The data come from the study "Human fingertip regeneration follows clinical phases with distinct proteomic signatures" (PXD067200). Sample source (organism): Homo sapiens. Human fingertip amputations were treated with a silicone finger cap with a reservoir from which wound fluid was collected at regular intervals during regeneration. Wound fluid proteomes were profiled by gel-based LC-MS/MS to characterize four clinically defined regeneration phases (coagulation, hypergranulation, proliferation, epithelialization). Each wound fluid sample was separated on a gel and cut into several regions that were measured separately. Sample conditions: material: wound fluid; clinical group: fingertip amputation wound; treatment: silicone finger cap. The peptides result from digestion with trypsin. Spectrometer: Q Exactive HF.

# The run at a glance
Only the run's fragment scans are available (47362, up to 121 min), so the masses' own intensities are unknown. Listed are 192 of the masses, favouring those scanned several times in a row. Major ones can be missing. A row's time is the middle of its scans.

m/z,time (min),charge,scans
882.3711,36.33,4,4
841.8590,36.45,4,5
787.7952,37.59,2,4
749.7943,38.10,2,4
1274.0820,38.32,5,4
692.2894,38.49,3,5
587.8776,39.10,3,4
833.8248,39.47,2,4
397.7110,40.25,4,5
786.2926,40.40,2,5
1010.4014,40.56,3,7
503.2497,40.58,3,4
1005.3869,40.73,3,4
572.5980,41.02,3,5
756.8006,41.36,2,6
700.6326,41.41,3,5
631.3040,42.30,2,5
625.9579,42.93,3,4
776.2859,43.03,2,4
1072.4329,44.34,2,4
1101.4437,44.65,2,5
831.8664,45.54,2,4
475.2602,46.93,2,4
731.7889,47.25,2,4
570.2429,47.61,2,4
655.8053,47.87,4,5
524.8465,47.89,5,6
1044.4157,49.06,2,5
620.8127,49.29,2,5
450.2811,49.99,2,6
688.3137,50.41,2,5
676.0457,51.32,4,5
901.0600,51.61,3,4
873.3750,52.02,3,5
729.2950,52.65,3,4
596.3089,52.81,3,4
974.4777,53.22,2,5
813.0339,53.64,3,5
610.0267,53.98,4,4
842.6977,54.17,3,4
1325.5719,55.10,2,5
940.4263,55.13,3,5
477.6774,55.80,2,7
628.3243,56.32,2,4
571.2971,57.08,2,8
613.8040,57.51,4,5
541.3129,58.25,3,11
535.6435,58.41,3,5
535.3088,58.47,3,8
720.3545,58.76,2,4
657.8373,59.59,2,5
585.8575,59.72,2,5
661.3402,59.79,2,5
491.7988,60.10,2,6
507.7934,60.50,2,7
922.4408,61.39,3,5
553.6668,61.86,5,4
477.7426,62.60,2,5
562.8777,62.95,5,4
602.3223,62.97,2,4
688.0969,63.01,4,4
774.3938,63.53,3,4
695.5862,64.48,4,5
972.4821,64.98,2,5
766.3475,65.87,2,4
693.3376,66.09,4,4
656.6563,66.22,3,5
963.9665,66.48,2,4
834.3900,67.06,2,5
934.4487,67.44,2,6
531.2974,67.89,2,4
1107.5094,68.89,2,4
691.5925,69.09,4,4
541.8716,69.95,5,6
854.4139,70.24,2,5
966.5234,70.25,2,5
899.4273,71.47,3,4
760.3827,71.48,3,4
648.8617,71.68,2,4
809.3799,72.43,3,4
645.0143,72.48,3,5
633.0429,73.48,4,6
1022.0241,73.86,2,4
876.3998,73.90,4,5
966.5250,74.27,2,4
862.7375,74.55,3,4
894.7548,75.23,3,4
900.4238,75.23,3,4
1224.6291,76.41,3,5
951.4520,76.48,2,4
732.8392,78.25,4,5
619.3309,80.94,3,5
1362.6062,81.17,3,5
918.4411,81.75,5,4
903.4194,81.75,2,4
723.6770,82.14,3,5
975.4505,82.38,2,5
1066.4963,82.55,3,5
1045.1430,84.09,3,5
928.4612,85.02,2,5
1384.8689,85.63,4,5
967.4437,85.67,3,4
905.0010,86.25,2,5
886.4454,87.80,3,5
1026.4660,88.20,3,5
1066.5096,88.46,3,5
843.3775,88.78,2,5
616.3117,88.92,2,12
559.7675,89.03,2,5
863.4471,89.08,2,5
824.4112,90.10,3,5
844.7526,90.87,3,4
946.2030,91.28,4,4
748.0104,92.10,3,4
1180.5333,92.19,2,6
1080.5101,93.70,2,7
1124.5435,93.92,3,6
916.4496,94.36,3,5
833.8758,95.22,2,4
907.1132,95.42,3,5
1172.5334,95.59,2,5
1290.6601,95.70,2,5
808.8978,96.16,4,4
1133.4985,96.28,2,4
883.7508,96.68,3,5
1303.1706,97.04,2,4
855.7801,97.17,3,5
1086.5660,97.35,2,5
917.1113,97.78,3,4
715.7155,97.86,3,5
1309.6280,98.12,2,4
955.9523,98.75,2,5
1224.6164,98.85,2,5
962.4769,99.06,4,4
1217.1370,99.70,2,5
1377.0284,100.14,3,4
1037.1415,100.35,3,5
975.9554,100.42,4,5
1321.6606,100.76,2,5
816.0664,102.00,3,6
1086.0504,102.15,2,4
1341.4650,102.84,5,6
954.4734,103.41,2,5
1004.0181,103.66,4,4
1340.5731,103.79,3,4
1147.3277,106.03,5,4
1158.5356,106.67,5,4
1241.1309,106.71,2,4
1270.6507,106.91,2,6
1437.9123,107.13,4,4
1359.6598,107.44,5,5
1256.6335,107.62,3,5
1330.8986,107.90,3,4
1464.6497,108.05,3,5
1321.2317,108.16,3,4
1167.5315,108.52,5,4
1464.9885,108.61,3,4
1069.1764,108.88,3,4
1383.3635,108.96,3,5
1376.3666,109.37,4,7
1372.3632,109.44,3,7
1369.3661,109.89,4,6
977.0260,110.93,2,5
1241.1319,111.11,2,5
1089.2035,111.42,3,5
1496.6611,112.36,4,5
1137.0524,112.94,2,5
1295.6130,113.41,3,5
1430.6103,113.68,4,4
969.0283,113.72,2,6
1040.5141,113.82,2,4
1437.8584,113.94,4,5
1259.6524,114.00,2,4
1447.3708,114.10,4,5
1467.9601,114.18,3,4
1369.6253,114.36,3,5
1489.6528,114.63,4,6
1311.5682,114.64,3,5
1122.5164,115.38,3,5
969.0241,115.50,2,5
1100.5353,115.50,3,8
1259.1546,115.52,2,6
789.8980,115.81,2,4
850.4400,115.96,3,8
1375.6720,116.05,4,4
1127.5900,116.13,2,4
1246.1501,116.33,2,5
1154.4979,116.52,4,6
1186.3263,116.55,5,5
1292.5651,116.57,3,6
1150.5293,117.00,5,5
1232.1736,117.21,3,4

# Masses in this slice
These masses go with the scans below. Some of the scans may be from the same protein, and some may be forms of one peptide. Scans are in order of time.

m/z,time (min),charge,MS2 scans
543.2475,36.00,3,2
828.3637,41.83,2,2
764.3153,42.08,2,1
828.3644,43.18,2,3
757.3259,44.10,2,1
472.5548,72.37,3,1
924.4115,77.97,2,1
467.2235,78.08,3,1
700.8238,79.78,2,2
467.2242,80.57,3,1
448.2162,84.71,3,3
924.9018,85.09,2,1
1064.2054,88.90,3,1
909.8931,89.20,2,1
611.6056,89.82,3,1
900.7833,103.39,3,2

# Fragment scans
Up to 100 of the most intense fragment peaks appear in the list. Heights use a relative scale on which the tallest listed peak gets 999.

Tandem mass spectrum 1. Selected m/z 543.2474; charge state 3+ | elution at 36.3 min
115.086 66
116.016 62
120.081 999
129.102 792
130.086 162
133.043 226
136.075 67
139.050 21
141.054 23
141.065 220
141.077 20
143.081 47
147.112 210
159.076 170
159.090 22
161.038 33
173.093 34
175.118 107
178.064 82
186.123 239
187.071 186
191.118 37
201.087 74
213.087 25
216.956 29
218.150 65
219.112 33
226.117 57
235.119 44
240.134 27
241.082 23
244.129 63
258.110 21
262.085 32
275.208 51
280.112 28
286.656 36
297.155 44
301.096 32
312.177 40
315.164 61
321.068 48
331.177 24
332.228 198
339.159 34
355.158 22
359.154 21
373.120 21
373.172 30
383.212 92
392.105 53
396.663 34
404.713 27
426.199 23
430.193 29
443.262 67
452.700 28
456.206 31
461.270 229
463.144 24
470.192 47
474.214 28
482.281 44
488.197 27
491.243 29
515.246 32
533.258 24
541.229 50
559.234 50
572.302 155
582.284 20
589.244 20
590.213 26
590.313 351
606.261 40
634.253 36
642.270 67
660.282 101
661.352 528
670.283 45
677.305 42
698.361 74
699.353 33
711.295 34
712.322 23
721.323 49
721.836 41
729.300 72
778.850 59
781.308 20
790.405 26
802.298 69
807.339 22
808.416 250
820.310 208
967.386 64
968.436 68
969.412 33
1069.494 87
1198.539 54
Ranked matches:
1. ADDKETC[+57.0215]FAEEGKK: near certain
Annotated peaks:
- Imm-F, 120.081
- y1-H2O, 129.102
- y1-NH3, 130.086
- Imm-C(cam), 133.043
- y1, 147.112
- a2, 159.076
- int(AE-CO), 173.093
- int(GK), 186.123
- b2, 187.071
- int(FA-CO), 191.118
- int(AE), 201.087
- int(FA), 219.112
- int(DK), 244.129
- int(TC[+57.0215]), 262.085
- y2, 275.208
- y5-H2O++, 286.656
- int(EGK-H2O), 297.155
- int(EGK), 315.164
- y6++, 331.177
- y3, 332.228
- int(DKE-H2O), 355.158
- int(DDK), 359.154
- int(DKE), 373.172
- y7++, 404.713
- b4, 430.193
- y4-H2O, 443.262
- y4, 461.270
- int(DDKE), 488.197
- b5-H2O, 541.229
- b5, 559.234
- y5-H2O, 572.302
- y5, 590.313
- b6-H2O, 642.270
- b6, 660.282
- y6, 661.352
- y12-H2O++, 712.322
- y13++, 778.850
- y7-H2O, 790.405
- b7-H2O, 802.298
- y7, 808.416
- b7, 820.310
- b8, 967.386
- y9, 1069.494
- y10, 1198.539

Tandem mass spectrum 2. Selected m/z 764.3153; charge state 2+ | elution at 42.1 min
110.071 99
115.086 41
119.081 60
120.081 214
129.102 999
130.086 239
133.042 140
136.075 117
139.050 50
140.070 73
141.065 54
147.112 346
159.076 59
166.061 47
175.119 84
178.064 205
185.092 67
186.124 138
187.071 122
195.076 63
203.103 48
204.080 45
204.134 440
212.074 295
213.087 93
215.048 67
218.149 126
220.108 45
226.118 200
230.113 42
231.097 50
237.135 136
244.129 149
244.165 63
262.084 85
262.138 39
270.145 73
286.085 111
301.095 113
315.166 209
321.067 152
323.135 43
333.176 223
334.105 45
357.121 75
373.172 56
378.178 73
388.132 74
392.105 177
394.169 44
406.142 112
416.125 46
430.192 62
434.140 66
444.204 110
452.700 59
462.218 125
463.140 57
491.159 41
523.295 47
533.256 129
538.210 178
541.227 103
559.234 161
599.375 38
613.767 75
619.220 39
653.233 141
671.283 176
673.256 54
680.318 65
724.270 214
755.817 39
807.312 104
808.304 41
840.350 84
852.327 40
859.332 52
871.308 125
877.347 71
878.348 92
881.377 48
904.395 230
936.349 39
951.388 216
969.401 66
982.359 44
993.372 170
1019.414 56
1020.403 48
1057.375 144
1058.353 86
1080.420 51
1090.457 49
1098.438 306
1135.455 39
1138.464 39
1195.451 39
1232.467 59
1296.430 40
Compared with scan 1, this peptide measures about 100.10 Da lighter. The peaks in common include that scan's b2, b4, b5 and y1. Shifted by that mass: that scan's y9 to 969.401 (y8 here), y10 to 1098.438 (y9 here).
Ranked matches:
1. ADDKET[+27.9949]C[+57.0215]FAEEGK: very likely
Annotated peaks:
- Imm-F, 120.081
- y1-H2O, 129.102
- y1-NH3, 130.086
- Imm-C(cam), 133.042
- y1, 147.112
- a2, 159.076
- y2-H2O, 186.124
- b2, 187.071
- y2, 204.134
- y3-H2O, 315.166
- y3, 333.176
- int(DKE), 373.172
- b4, 430.192
- y4-H2O, 444.204
- y4, 462.218
- y5, 533.256
- b5-H2O, 541.227
- b5, 559.234
- y10++, 613.767
- y11++, 671.283
- y6, 680.318
- y7, 840.350
- y8-H2O, 951.388
- y8, 969.401
- y9-H2O, 1080.420
- y9, 1098.438
- b10, 1195.451

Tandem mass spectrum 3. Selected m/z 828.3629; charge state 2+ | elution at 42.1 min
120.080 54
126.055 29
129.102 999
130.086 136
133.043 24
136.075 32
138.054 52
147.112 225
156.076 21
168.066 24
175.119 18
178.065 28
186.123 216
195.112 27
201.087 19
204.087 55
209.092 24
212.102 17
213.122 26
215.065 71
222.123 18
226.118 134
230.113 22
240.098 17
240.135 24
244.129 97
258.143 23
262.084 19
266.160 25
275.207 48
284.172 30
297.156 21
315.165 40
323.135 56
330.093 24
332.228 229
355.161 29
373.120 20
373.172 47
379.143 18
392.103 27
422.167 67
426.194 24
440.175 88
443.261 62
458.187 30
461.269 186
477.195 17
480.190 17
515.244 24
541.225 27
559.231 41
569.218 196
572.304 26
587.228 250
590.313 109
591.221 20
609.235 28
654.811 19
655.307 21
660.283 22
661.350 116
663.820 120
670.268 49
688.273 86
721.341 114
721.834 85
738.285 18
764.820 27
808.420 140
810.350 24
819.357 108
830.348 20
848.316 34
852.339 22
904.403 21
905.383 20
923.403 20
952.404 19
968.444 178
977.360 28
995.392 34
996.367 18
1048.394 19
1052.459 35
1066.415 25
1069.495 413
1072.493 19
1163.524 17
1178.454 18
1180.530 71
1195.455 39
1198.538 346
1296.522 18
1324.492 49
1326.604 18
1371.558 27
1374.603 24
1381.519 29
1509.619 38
Compared with scan 1, this peptide measures about 27.99 Da heavier. Recurring here: that scan's y2, y3, y4, y5, y6, y7, y9 and y10. Moved by the same mass: scan 1's b2 to 215.065, b4 to 458.187, b5 to 587.228, b6 to 688.273, b7 to 848.316.
Ranked matches:
1. [+27.9949]-ADDKETC[+57.0215]FAEEGKK: very likely
Annotated peaks:
- Imm-F, 120.080
- y1-H2O, 129.102
- y1-NH3, 130.086
- Imm-C(cam), 133.043
- y1, 147.112
- int(GK), 186.123
- int(AE), 201.087
- b2, 215.065
- int(KE-H2O), 240.135
- int(DK), 244.129
- int(KE), 258.143
- int(TC[+57.0215]), 262.084
- y2, 275.207
- int(EGK-H2O), 297.156
- int(EGK), 315.165
- b3, 330.093
- y3, 332.228
- int(DKE-H2O), 355.161
- int(DKE), 373.172
- int(C[+57.0215]FA), 379.143
- b4-H2O, 440.175
- y4-H2O, 443.261
- b4, 458.187
- y4, 461.269
- int(FAEE), 477.195
- int(TC[+57.0215]FA), 480.190
- a5, 559.231
- b5-H2O, 569.218
- y5-H2O, 572.304
- b5, 587.228
- y5, 590.313
- y11-H2O++, 654.811
- y11-NH3++, 655.307
- a6, 660.283
- y6, 661.350
- y11++, 663.820
- b6-H2O, 670.268
- b6, 688.273
- y12++, 721.341
- y7, 808.420
- precursor-H2O++, 819.357
- b7, 848.316
- y8, 968.444
- b8-H2O, 977.360
- b9-H2O, 1048.394
- y9-NH3, 1052.459
- b9, 1066.415
- y9, 1069.495
- y10-H2O, 1180.530
- b10, 1195.455
- y10, 1198.538
- b11, 1324.492
- b12, 1381.519
- b13, 1509.619

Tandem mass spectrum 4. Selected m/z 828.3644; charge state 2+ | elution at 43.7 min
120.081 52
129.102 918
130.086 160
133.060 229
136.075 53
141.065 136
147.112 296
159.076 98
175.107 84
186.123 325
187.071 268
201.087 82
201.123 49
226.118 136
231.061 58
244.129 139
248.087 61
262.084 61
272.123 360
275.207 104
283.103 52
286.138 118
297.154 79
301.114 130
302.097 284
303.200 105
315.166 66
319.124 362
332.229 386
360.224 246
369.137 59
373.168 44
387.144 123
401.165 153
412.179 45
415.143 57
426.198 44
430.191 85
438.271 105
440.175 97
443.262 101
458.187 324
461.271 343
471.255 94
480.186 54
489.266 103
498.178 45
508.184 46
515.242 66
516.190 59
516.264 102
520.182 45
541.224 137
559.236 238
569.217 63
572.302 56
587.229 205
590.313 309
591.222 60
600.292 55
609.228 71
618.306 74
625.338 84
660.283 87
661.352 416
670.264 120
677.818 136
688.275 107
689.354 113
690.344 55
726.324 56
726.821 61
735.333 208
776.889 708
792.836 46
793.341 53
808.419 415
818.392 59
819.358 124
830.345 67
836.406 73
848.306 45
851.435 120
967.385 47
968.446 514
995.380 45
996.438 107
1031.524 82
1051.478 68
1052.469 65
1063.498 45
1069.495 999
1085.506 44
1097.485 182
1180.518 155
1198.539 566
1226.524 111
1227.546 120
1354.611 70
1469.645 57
Same precursor as scan 3, but 2 min later. A modification may sit on another residue here, which would move the fragments between the two sites. Recurring here: scan 3's y3, y4, y5, y6, y7, y8, y9 and y10.
Ranked matches:
1. ADDK[+27.9949]ETC[+57.0215]FAEEGKK: very likely
Annotated peaks:
- Imm-F, 120.081
- y1-H2O, 129.102
- y1-NH3, 130.086
- y1, 147.112
- a2, 159.076
- int(GK), 186.123
- b2, 187.071
- int(AE), 201.087
- int(DD), 231.061
- int(DK[+27.9949]-CO), 244.129
- int(TC[+57.0215]), 262.084
- int(DK[+27.9949]), 272.123
- y2, 275.207
- int(K[+27.9949]E), 286.138
- int(EGK-H2O), 297.154
- b3, 302.097
- int(EGK), 315.166
- y3, 332.229
- int(DK[+27.9949]E), 401.165
- a4, 430.191
- b4-H2O, 440.175
- y4-H2O, 443.262
- b4, 458.187
- y4, 461.271
- int(C[+57.0215]FAE), 508.184
- int(DDK[+27.9949]E), 516.190
- a5, 559.236
- b5-H2O, 569.217
- y5-H2O, 572.302
- b5, 587.229
- y5, 590.313
- a6, 660.283
- y6, 661.352
- b6-H2O, 670.264
- y11++, 677.818
- b6, 688.275
- y12-H2O++, 726.324
- y12-NH3++, 726.821
- y12++, 735.333
- y7, 808.419
- precursor-H2O++, 819.358
- b7, 848.306
- a8, 967.385
- y8, 968.446
- b8, 995.380
- y9-H2O, 1051.478
- y9-NH3, 1052.469
- y9, 1069.495
- y10-H2O, 1180.518
- y10, 1198.539
- y12, 1469.645

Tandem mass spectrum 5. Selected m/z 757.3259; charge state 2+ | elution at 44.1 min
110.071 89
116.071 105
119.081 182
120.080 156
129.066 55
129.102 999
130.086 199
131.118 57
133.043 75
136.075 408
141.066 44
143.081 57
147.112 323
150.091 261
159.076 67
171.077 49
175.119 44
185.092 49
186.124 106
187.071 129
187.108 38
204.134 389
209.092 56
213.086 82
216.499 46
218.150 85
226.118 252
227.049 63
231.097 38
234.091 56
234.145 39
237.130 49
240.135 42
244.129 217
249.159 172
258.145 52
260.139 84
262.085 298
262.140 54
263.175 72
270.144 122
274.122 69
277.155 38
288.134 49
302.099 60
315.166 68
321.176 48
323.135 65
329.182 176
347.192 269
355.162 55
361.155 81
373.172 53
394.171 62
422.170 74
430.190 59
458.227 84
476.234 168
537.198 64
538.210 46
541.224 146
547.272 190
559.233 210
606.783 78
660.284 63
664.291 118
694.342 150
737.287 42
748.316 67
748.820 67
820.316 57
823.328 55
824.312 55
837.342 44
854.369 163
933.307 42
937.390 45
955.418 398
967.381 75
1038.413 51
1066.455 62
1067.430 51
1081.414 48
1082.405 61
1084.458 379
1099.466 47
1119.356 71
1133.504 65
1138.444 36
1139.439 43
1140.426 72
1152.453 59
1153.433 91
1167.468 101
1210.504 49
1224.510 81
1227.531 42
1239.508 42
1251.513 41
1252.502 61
Relative to scan 2, the neutral mass is about 13.98 Da lighter. Recurring here: scan 2's b2, b4, b5, y1 and y2. Moved by the same mass, divided by the ion's charge: that scan's y8 to 955.418, y9 to 1084.458, y10++ to 606.783, y11++ to 664.291.
Ranked matches:
1. ADDKETC[+57.0215]FAEE[+14.0157]GK: very likely
Annotated peaks:
- Imm-F, 120.080
- y1-H2O, 129.102
- y1-NH3, 130.086
- Imm-C(cam), 133.043
- y1, 147.112
- a2, 159.076
- y2-H2O, 186.124
- b2, 187.071
- y2-NH3, 187.108
- y2, 204.134
- int(ET-H2O), 213.086
- int(ET), 231.097
- int(TC[+57.0215]-CO), 234.091
- int(KE-H2O), 240.135
- int(DK), 244.129
- int(KE), 258.145
- int(TC[+57.0215]), 262.085
- b3, 302.099
- y3-H2O, 329.182
- y3, 347.192
- int(DKE-H2O), 355.162
- int(DKE), 373.172
- b4, 430.190
- y4-H2O, 458.227
- y4, 476.234
- b5-H2O, 541.224
- y5, 547.272
- b5, 559.233
- y10++, 606.783
- b6, 660.284
- y11++, 664.291
- y6, 694.342
- precursor-H2O++, 748.316
- precursor-NH3++, 748.820
- b7, 820.316
- y7-NH3, 837.342
- y7, 854.369
- y8, 955.418
- b8, 967.381
- b9, 1038.413
- y9-H2O, 1066.455
- y9-NH3, 1067.430
- y9, 1084.458
- b10, 1167.468

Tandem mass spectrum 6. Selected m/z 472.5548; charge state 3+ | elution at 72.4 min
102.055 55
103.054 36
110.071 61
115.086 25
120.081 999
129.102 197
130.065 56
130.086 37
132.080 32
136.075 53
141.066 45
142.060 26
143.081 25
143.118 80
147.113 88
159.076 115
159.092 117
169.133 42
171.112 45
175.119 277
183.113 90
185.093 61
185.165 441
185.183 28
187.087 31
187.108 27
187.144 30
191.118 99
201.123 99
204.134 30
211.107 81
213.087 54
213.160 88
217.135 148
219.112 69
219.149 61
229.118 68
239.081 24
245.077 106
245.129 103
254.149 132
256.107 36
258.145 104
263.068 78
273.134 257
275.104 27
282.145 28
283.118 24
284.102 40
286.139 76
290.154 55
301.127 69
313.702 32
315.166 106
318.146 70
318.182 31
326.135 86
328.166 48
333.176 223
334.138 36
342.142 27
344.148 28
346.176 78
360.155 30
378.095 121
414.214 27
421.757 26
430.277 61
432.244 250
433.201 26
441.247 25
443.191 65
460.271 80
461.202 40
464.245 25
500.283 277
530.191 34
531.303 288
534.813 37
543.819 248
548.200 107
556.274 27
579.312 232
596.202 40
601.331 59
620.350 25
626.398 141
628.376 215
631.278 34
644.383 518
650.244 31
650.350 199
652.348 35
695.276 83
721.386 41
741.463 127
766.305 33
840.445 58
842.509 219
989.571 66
Ranked matches:
1. AVM[+15.9949]DDFAAFVE[+57.0215]K: likely
Annotated peaks:
- Imm-F, 120.081
- y1-H2O, 129.102
- y1-NH3, 130.086
- a2, 143.118
- y1, 147.113
- b2, 171.112
- b3-CH4SO, 254.149
- a3, 290.154
- y2-H2O, 315.166
- b3, 318.146
- int(AFV), 318.182
- y2, 333.176
- int(DFA), 334.138
- int(M[+15.9949]DD), 378.095
- y3, 432.244
- b5-H2O, 530.191
- b5, 548.200
- y4, 579.312
- y5, 650.350
- b6, 695.276
- y6, 721.386
- b7, 766.305

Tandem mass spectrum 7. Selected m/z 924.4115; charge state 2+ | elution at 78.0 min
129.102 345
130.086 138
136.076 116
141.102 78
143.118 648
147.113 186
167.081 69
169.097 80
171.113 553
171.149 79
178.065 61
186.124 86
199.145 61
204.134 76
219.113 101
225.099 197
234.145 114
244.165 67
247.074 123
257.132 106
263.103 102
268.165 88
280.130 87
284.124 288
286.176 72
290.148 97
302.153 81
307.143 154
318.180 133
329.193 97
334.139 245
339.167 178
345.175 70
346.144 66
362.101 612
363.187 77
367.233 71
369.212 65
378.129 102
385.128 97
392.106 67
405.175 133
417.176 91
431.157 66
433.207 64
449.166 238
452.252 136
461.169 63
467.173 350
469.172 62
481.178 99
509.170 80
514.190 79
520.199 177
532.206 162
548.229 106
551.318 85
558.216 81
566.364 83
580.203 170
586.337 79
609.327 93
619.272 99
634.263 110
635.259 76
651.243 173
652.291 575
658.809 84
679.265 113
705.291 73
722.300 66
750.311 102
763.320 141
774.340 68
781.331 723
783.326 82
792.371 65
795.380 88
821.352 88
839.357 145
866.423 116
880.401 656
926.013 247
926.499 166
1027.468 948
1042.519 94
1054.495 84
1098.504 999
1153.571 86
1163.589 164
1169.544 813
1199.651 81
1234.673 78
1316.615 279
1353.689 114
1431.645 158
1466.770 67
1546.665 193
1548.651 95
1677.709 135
Ranked matches:
1. AVMDDFAAFVEK[+57.0215]C[+57.0215]C[+57.0215]K: very likely
Annotated peaks:
- y1-H2O, 129.102
- y1-NH3, 130.086
- a2, 143.118
- y1, 147.113
- b2, 171.113
- int(FA), 219.113
- int(MD), 247.074
- int(DF), 263.103
- int(FAA), 290.148
- b3, 302.153
- y2, 307.143
- int(AFV), 318.180
- int(DFA), 334.139
- int(VMD), 346.144
- int(MDD), 362.101
- int(DDF), 378.129
- int(DFAA), 405.175
- b4, 417.176
- y3-H2O, 449.166
- int(VMDD), 461.169
- y3, 467.173
- int(MDDF), 509.170
- b5, 532.206
- y4-NH3, 635.259
- y4, 652.291
- y10++, 658.809
- b7, 750.311
- y5-H2O, 763.320
- y5, 781.331
- b8, 821.352
- y13++, 839.357
- y6, 880.401
- y7, 1027.468
- y8, 1098.504
- y9, 1169.544
- y10, 1316.615
- y11, 1431.645
- y12, 1546.665
- y13, 1677.709

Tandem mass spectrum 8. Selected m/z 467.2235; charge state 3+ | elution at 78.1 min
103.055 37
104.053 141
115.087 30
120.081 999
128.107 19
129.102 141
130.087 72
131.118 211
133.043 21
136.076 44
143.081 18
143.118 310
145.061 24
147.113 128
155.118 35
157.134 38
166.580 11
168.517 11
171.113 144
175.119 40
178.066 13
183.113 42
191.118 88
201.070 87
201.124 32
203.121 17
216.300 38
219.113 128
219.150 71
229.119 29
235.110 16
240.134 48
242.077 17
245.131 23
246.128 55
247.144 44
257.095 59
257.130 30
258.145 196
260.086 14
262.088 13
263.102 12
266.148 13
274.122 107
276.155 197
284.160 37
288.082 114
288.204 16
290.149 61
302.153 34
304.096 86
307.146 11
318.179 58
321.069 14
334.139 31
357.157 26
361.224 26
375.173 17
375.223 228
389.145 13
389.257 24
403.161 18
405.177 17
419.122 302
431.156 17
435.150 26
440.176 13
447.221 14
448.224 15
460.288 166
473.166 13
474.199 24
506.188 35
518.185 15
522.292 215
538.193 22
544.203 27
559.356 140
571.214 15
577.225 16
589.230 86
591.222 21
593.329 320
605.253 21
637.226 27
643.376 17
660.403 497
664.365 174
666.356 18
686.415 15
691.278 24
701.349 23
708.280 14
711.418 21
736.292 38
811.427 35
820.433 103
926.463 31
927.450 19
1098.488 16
Relative to scan 7, this peptide measures about 448.16 Da lighter. Shared peaks include scan 7's b2, b3 and y1.
Ranked matches:
1. AVMD[+57.0215]DFAAFVEK: very likely
Annotated peaks:
- Imm-M, 104.053
- int(AA-CO), 115.087
- Imm-F, 120.081
- y1-H2O, 129.102
- y1-NH3, 130.087
- int(AA), 143.081
- a2, 143.118
- y1, 147.113
- b2, 171.113
- int(FA-CO), 191.118
- int(VE-CO), 201.124
- int(FA), 219.113
- int(FV-CO), 219.150
- int(VE), 229.119
- int(DF-CO), 235.110
- int(FV), 247.144
- y2-H2O, 258.145
- int(D[+57.0215]D-CO), 260.086
- int(DF), 263.102
- y2, 276.155
- int(D[+57.0215]D), 288.082
- int(FAA), 290.149
- b3, 302.153
- int(MD[+57.0215]), 304.096
- int(AFV), 318.179
- int(DFA), 334.139
- y3, 375.223
- int(VMD[+57.0215]), 403.161
- int(DFAA), 405.177
- int(MD[+57.0215]D), 419.122
- int(D[+57.0215]DF), 435.150
- int(AFVE), 447.221
- b4, 474.199
- int(D[+57.0215]DFA), 506.188
- y4, 522.292
- b5-H2O, 571.214
- b5, 589.230
- y5, 593.329
- y6, 664.365
- b6, 736.292
- y7, 811.427
- y8, 926.463

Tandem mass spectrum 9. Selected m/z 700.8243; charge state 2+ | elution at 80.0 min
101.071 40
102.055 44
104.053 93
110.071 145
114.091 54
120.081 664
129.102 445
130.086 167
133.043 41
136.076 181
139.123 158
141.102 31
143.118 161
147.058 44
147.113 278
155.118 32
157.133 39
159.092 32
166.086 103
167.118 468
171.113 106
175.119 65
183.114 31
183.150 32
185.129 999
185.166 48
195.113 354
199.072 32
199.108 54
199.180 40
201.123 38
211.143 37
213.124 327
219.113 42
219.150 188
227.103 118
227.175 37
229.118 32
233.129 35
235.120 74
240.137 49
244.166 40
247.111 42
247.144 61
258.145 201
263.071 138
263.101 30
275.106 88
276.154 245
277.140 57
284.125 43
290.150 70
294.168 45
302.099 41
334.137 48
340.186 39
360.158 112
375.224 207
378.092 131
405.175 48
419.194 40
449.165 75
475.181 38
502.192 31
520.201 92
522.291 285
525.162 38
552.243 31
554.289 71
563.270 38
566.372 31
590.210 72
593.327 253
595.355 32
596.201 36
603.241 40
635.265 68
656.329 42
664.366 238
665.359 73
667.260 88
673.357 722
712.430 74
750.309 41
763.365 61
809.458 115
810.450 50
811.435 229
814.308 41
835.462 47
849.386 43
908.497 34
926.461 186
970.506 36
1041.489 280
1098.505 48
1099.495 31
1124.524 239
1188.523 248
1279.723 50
Relative to scan 8, the neutral mass is about 0.99 Da heavier. Shared peaks include scan 8's y1, y2, y3, y4, y5, y6, y7 and y8. Moved by the same mass: that scan's b4 to 475.181, b5 to 590.210.
Ranked matches:
1. [+42.0106]-AVM[+15.9949]DDFAAFVEK: very likely
Annotated peaks:
- Imm-E, 102.055
- Imm-M, 104.053
- Imm-F, 120.081
- y1-H2O, 129.102
- y1-NH3, 130.086
- y1, 147.113
- a2, 185.129
- b2-H2O, 195.113
- int(VE-CO), 201.123
- b2, 213.124
- int(FA), 219.113
- int(FV-CO), 219.150
- int(VE), 229.118
- int(VM[+15.9949]), 247.111
- int(FV), 247.144
- y2-H2O, 258.145
- int(M[+15.9949]D), 263.071
- int(DF), 263.101
- y2, 276.154
- int(FAA), 290.150
- int(DFA), 334.137
- b3, 360.158
- y3, 375.224
- int(DFAA), 405.175
- int(DDFA), 449.165
- b4, 475.181
- y4, 522.291
- int(M[+15.9949]DDF), 525.162
- b5, 590.210
- y5, 593.327
- y6, 664.366
- y7, 811.435
- y8, 926.461
- y9, 1041.489
- y10-CH4SO, 1124.524
- y10, 1188.523

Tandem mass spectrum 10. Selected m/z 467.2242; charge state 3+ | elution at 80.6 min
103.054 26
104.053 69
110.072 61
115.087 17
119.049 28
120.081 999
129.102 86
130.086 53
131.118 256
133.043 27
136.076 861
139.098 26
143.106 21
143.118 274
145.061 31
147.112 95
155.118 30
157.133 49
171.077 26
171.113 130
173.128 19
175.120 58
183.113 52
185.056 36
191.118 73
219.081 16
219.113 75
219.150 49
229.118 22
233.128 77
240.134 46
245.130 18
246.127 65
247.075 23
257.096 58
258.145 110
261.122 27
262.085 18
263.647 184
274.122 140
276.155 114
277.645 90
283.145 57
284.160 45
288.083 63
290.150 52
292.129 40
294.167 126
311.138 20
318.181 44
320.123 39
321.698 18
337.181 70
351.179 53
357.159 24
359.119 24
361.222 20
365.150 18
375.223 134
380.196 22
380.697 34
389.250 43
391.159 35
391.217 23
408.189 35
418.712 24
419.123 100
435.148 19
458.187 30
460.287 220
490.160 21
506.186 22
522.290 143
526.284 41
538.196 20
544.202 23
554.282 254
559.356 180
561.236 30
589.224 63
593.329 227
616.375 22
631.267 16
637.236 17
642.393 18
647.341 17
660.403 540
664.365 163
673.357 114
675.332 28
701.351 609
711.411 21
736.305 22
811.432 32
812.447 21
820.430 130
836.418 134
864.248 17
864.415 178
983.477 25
The same precursor as scan 8, but 2 min later. A modification may sit on another residue here, which would move the fragments between the two sites. Recurring here: that scan's b5, y1, y2, y3, y4, y5, y6 and y7.
Ranked matches:
1. AVMDD[+57.0215]FAAFVEK: toss-up
2. AVMD[+57.0215]DFAAFVEK: long shot
Annotated peaks under the best match:
- Imm-M, 104.053
- Imm-F, 120.081
- y1-H2O, 129.102
- y1-NH3, 130.086
- a2, 143.118
- y1, 147.112
- b2, 171.113
- y2-H2O, 258.145
- y2, 276.155
- int(FAA), 290.150
- int(AFV), 318.181
- y3, 375.223
- int(D[+57.0215]FA), 391.159
- int(MDD[+57.0215]), 419.123
- int(DD[+57.0215]F), 435.148
- int(DD[+57.0215]FA), 506.186
- y4, 522.290
- a5, 561.236
- b5, 589.224
- y5, 593.329
- y6-NH3, 647.341
- y6, 664.365
- y7, 811.432
- y8, 983.477

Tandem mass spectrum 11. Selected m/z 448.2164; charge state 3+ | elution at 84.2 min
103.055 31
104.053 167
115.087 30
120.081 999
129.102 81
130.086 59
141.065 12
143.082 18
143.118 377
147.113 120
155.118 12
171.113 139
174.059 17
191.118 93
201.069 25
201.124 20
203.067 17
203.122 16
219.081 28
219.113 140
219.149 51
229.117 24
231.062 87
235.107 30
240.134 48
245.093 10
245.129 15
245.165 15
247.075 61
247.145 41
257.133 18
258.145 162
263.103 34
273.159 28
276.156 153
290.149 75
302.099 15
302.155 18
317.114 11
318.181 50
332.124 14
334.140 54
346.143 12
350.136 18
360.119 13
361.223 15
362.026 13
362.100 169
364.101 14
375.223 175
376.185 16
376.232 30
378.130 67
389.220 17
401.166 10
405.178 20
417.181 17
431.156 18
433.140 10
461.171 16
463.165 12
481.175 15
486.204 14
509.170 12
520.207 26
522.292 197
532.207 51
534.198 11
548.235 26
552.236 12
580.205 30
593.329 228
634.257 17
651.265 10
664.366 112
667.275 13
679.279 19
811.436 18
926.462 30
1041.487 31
Relative to scan 8, the neutral mass is about 57.02 Da lighter. The peaks in common include scan 8's y1, y2, y3, y4, y5, y6, y7 and y8. Shifted by that mass: scan 8's b4 to 417.181, b5 to 532.207, b6 to 679.279.
Ranked matches:
1. AVMDDFAAFVEK: near certain
Annotated peaks:
- Imm-M, 104.053
- int(AA-CO), 115.087
- Imm-F, 120.081
- y1-H2O, 129.102
- y1-NH3, 130.086
- int(AA), 143.082
- a2, 143.118
- y1, 147.113
- b2, 171.113
- int(FA-CO), 191.118
- int(VE-CO), 201.124
- int(DD-CO), 203.067
- int(MD-CO), 219.081
- int(FA), 219.113
- int(FV-CO), 219.149
- int(VE), 229.117
- int(DD), 231.062
- int(DF-CO), 235.107
- int(MD), 247.075
- int(FV), 247.145
- y2-H2O, 258.145
- int(DF), 263.103
- y2, 276.156
- int(FAA), 290.149
- b3, 302.155
- int(AFV), 318.181
- int(DFA), 334.140
- int(VMD), 346.143
- int(MDD), 362.100
- y3, 375.223
- int(FVE), 376.185
- int(DDF), 378.130
- int(AAFV), 389.220
- int(DFAA), 405.178
- b4, 417.181
- int(VMDD), 461.171
- int(MDDF), 509.170
- y4, 522.292
- b5, 532.207
- y5, 593.329
- y6, 664.366
- b6, 679.279
- y7, 811.436
- y8, 926.462
- y9, 1041.487

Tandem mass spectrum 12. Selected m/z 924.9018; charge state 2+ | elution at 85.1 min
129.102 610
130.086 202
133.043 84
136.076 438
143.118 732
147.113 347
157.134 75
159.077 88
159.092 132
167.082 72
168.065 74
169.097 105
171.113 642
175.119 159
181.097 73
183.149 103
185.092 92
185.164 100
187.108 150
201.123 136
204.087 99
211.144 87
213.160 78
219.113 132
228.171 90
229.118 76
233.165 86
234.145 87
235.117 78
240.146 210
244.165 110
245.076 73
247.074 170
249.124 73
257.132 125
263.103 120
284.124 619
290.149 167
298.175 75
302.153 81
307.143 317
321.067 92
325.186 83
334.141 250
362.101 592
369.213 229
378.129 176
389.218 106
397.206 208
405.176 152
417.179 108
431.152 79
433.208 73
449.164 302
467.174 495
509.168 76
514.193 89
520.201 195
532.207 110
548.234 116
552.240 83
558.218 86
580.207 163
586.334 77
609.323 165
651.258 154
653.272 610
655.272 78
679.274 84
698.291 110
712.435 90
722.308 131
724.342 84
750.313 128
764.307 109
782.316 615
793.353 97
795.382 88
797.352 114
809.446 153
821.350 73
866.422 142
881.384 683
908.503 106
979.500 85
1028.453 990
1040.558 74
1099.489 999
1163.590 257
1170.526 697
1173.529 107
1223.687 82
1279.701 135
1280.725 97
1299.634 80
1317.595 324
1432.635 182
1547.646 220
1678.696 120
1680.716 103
Against scan 7, this peptide measures about 0.98 Da heavier. Recurring here: scan 7's b3, b4, b5, b7, b8, y1, y2 and y3. Shifted by that mass: scan 7's y4 to 653.272, y5 to 782.316, y6 to 881.384, y7 to 1028.453, y8 to 1099.489.
Ranked matches:
1. AVMDDFAAFVEK[+58.0055]C[+57.0215]C[+57.0215]K: likely
Annotated peaks:
- y1-H2O, 129.102
- y1-NH3, 130.086
- Imm-C(cam), 133.043
- a2, 143.118
- y1, 147.113
- b2, 171.113
- int(VE-CO), 201.123
- int(FA), 219.113
- int(VE), 229.118
- int(MD), 247.074
- int(DF), 263.103
- int(FAA), 290.149
- b3, 302.153
- y2, 307.143
- int(C[+57.0215]C[+57.0215]), 321.067
- int(DFA), 334.141
- int(MDD), 362.101
- int(DDF), 378.129
- int(AAFV), 389.218
- int(DFAA), 405.176
- b4, 417.179
- y3-H2O, 449.164
- y3, 467.174
- int(MDDF), 509.168
- b5-H2O, 514.193
- b5, 532.207
- y4, 653.272
- b6, 679.274
- b7, 750.313
- y5-H2O, 764.307
- y5, 782.316
- a8, 793.353
- b8, 821.350
- y6, 881.384
- y7, 1028.453
- y8, 1099.489
- y9, 1170.526
- y10, 1317.595
- y12, 1547.646
- y13, 1678.696

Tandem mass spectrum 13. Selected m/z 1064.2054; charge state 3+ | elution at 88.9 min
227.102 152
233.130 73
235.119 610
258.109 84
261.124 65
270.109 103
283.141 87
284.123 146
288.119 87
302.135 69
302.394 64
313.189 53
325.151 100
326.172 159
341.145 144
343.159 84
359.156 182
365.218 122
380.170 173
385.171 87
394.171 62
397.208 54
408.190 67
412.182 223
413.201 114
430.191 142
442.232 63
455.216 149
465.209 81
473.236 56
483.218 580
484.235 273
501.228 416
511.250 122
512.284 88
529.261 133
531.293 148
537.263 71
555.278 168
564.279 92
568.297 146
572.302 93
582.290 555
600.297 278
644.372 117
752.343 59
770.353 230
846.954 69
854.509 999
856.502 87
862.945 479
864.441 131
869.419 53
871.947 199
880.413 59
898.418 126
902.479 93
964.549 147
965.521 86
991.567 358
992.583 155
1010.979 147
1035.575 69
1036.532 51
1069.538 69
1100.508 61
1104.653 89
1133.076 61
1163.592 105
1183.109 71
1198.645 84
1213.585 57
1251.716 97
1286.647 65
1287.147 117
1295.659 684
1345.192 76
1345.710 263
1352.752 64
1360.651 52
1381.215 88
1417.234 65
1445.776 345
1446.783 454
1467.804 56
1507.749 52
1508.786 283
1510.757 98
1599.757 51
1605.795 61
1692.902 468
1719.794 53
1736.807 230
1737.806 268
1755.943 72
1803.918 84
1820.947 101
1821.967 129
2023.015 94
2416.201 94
Ranked matches:
1. GTEAAAVPEVELSDQPENTFLHPIIQIDR isolated at M+1: very likely
Annotated peaks:
- int(PE), 227.102
- int(HP), 235.119
- b3-H2O, 270.109
- int(TEA-H2O), 284.123
- b3, 288.119
- int(TEA), 302.135
- int(AAAV), 313.189
- int(VPE), 326.172
- b4-H2O, 341.145
- int(EAAA), 343.159
- b4, 359.156
- int(AVPE), 397.208
- b5-H2O, 412.182
- b5, 430.191
- int(PEVE), 455.216
- a6, 473.236
- b6-H2O, 483.218
- b6, 501.228
- y4, 531.293
- int(PEVEL), 568.297
- a7, 572.302
- b7-H2O, 582.290
- b7, 600.297
- y5, 644.372
- y14++, 846.954
- y7, 854.509
- y15-NH3++, 902.479
- y8, 991.567
- y9, 1104.653
- y19++, 1133.076
- y10, 1251.716
- y22-H2O++, 1286.647
- y22-NH3++, 1287.147
- y22++, 1295.659
- y23++, 1345.192
- y27-NH3++, 1507.749
- y14, 1692.902
- y15, 1820.947
- y17, 2023.015

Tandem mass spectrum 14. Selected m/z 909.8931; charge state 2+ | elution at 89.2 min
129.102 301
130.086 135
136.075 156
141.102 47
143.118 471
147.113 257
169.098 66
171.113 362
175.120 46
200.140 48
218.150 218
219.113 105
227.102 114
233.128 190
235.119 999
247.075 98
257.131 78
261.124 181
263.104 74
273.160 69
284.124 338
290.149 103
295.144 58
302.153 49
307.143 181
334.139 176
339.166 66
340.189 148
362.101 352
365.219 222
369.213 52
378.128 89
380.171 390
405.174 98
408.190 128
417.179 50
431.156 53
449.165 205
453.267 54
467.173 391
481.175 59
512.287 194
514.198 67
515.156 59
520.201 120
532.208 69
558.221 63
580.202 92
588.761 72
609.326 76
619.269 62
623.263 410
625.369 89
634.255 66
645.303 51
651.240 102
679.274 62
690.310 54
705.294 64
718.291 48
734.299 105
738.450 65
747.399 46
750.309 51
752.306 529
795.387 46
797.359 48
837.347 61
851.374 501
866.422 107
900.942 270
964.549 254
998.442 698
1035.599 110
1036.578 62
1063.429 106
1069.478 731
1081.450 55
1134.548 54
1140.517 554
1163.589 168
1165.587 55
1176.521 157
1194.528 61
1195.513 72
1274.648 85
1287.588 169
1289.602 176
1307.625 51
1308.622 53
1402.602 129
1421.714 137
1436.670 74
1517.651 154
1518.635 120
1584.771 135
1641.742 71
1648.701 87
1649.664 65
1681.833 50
Relative to scan 7, the neutral mass is about 29.04 Da lighter. Recurring here: that scan's b2, b3, b4, b5, b7, y1, y2 and y3. Shifted by that mass: that scan's y4 to 623.263, y5 to 752.306, y6 to 851.374, y7 to 998.442, y8 to 1069.478.
Ranked matches:
1. AVMDDFAAFVEK[+27.9949]C[+57.0215]C[+57.0215]K: very likely
Annotated peaks:
- y1-H2O, 129.102
- y1-NH3, 130.086
- a2, 143.118
- y1, 147.113
- b2, 171.113
- int(FAA), 290.149
- b3, 302.153
- y2, 307.143
- int(DFA), 334.139
- int(MDD), 362.101
- int(DDF), 378.128
- int(DFAA), 405.174
- b4, 417.179
- y3-H2O, 449.165
- y3, 467.173
- b5-H2O, 514.198
- b5, 532.208
- y4, 623.263
- b6, 679.274
- y5-H2O, 734.299
- b7, 750.309
- y5, 752.306
- y6, 851.374
- y7, 998.442
- y8, 1069.478
- y9, 1140.517
- y10, 1287.588
- y11, 1402.602
- y12, 1517.651

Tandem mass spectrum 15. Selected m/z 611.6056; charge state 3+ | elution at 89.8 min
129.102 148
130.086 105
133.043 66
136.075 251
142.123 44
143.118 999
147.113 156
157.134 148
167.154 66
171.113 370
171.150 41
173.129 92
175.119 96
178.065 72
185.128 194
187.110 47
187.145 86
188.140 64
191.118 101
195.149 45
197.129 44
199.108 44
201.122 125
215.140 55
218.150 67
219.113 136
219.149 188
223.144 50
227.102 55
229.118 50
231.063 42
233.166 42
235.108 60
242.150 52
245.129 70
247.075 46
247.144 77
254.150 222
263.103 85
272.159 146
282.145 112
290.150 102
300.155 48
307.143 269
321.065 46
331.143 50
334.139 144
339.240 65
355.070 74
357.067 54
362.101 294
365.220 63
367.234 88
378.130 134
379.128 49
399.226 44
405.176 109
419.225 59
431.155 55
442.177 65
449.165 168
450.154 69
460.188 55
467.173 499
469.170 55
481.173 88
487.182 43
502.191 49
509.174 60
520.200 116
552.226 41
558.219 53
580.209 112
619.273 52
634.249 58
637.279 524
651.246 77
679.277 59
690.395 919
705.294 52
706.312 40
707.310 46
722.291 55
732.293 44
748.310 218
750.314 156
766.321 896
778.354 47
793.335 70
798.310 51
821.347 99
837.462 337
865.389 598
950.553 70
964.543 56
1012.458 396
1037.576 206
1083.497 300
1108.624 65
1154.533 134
Relative to scan 7, this peptide measures about 15.01 Da lighter. Shared peaks include that scan's b2, b7, b8, y1, y2 and y3. Shifted by that mass: that scan's y4 to 637.279, y5 to 766.321, y6 to 865.389, y7 to 1012.458, y8 to 1083.497.
Ranked matches:
1. AVMDDFAAFVEK[+42.0106]C[+57.0215]C[+57.0215]K: very likely
Annotated peaks:
- y1-H2O, 129.102
- y1-NH3, 130.086
- Imm-C(cam), 133.043
- a2, 143.118
- y1, 147.113
- b2, 171.113
- int(FA-CO), 191.118
- int(VE-CO), 201.122
- int(FA), 219.113
- int(FV-CO), 219.149
- int(VE), 229.118
- int(DF-CO), 235.108
- int(MD), 247.075
- int(FV), 247.144
- int(DF), 263.103
- int(EK[+42.0106]-CO), 272.159
- int(EK[+42.0106]-H2O), 282.145
- int(FAA), 290.150
- int(EK[+42.0106]), 300.155
- y2, 307.143
- int(K[+42.0106]C[+57.0215]), 331.143
- int(DFA), 334.139
- int(MDD), 362.101
- int(DDF), 378.130
- int(VEK[+42.0106]), 399.226
- int(DFAA), 405.176
- int(EK[+42.0106]C[+57.0215]-H2O), 442.177
- y3-H2O, 449.165
- int(EK[+42.0106]C[+57.0215]), 460.188
- y3, 467.173
- y4-H2O, 619.273
- y4, 637.279
- b6, 679.277
- y5-H2O, 748.310
- b7, 750.314
- y5, 766.321
- b8, 821.347
- y6, 865.389
- y7, 1012.458
- y8, 1083.497
- y9, 1154.533

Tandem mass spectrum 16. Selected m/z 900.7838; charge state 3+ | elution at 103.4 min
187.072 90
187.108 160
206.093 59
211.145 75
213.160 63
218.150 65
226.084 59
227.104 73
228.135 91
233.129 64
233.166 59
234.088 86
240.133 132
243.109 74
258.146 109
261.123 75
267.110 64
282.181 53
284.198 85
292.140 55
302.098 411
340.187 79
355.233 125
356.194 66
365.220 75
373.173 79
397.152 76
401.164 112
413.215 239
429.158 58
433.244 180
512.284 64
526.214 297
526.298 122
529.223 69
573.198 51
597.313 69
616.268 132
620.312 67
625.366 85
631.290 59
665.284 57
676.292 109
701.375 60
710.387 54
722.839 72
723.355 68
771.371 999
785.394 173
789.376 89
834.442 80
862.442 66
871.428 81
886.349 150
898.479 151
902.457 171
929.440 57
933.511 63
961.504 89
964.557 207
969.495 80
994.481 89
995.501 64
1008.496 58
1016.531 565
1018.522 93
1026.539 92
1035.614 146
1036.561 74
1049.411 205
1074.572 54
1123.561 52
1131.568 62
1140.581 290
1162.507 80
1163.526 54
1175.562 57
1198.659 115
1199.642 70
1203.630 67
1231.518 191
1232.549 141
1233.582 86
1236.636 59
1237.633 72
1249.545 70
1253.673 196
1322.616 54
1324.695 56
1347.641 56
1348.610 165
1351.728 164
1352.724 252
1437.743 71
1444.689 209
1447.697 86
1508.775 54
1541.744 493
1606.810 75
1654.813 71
Ranked matches:
1. DADVQFLASVLPPDTDPAFFEHLR: near certain
Annotated peaks:
- b2, 187.072
- int(ASV-H2O), 240.133
- int(ASV), 258.146
- b3, 302.098
- a4, 373.173
- b4, 401.164
- int(PDTD), 429.158
- int(PPDTD), 526.214
- b5, 529.223
- b6, 676.292
- y5, 701.375
- y12++, 722.839
- y13++, 771.371
- b7, 789.376
- y23+++, 862.442
- y7-NH3, 902.457
- b9-H2O, 929.440
- y8, 1016.531
- y9, 1131.568
- y11, 1347.641
- y12, 1444.689
- y13, 1541.744
- y14, 1654.813

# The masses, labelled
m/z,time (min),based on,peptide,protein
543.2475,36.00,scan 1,ADDKETC[+57.0215]FAEEGKK,ALB
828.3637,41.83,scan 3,[+27.9949]-ADDKETC[+57.0215]FAEEGKK,ALB
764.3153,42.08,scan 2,ADDKET[+27.9949]C[+57.0215]FAEEGK,ALB
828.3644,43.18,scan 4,ADDK[+27.9949]ETC[+57.0215]FAEEGKK,ALB
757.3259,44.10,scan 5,ADDKETC[+57.0215]FAEE[+14.0157]GK,ALB
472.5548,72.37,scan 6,AVM[+15.9949]DDFAAFVE[+57.0215]K (uncertain),"ALB, if the peptide is right"
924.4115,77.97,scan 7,AVMDDFAAFVEK[+57.0215]C[+57.0215]C[+57.0215]K,ALB
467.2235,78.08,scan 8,AVMD[+57.0215]DFAAFVEK,ALB
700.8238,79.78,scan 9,[+42.0106]-AVM[+15.9949]DDFAAFVEK,ALB
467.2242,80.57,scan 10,AVMDD[+57.0215]FAAFVEK (uncertain),"ALB, if the peptide is right"
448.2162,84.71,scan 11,AVMDDFAAFVEK,ALB
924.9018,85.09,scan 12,AVMDDFAAFVEK[+58.0055]C[+57.0215]C[+57.0215]K (uncertain),"ALB, if the peptide is right"
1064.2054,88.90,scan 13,GTEAAAVPEVELSDQPENTFLHPIIQIDR isolated at M+1,SERPINA7
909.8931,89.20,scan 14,AVMDDFAAFVEK[+27.9949]C[+57.0215]C[+57.0215]K,ALB
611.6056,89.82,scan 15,AVMDDFAAFVEK[+42.0106]C[+57.0215]C[+57.0215]K,ALB
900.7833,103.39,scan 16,DADVQFLASVLPPDTDPAFFEHLR,NAPRT

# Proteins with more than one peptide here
- Scans 1, 2, 3, 4, 5, 7, 8, 9, 11, 14 and 15: 4 peptides of Albumin (ALB, P02768). These scans cover residues 570-598 of its 609 residues. Scans 6, 10 and 12 may belong here too.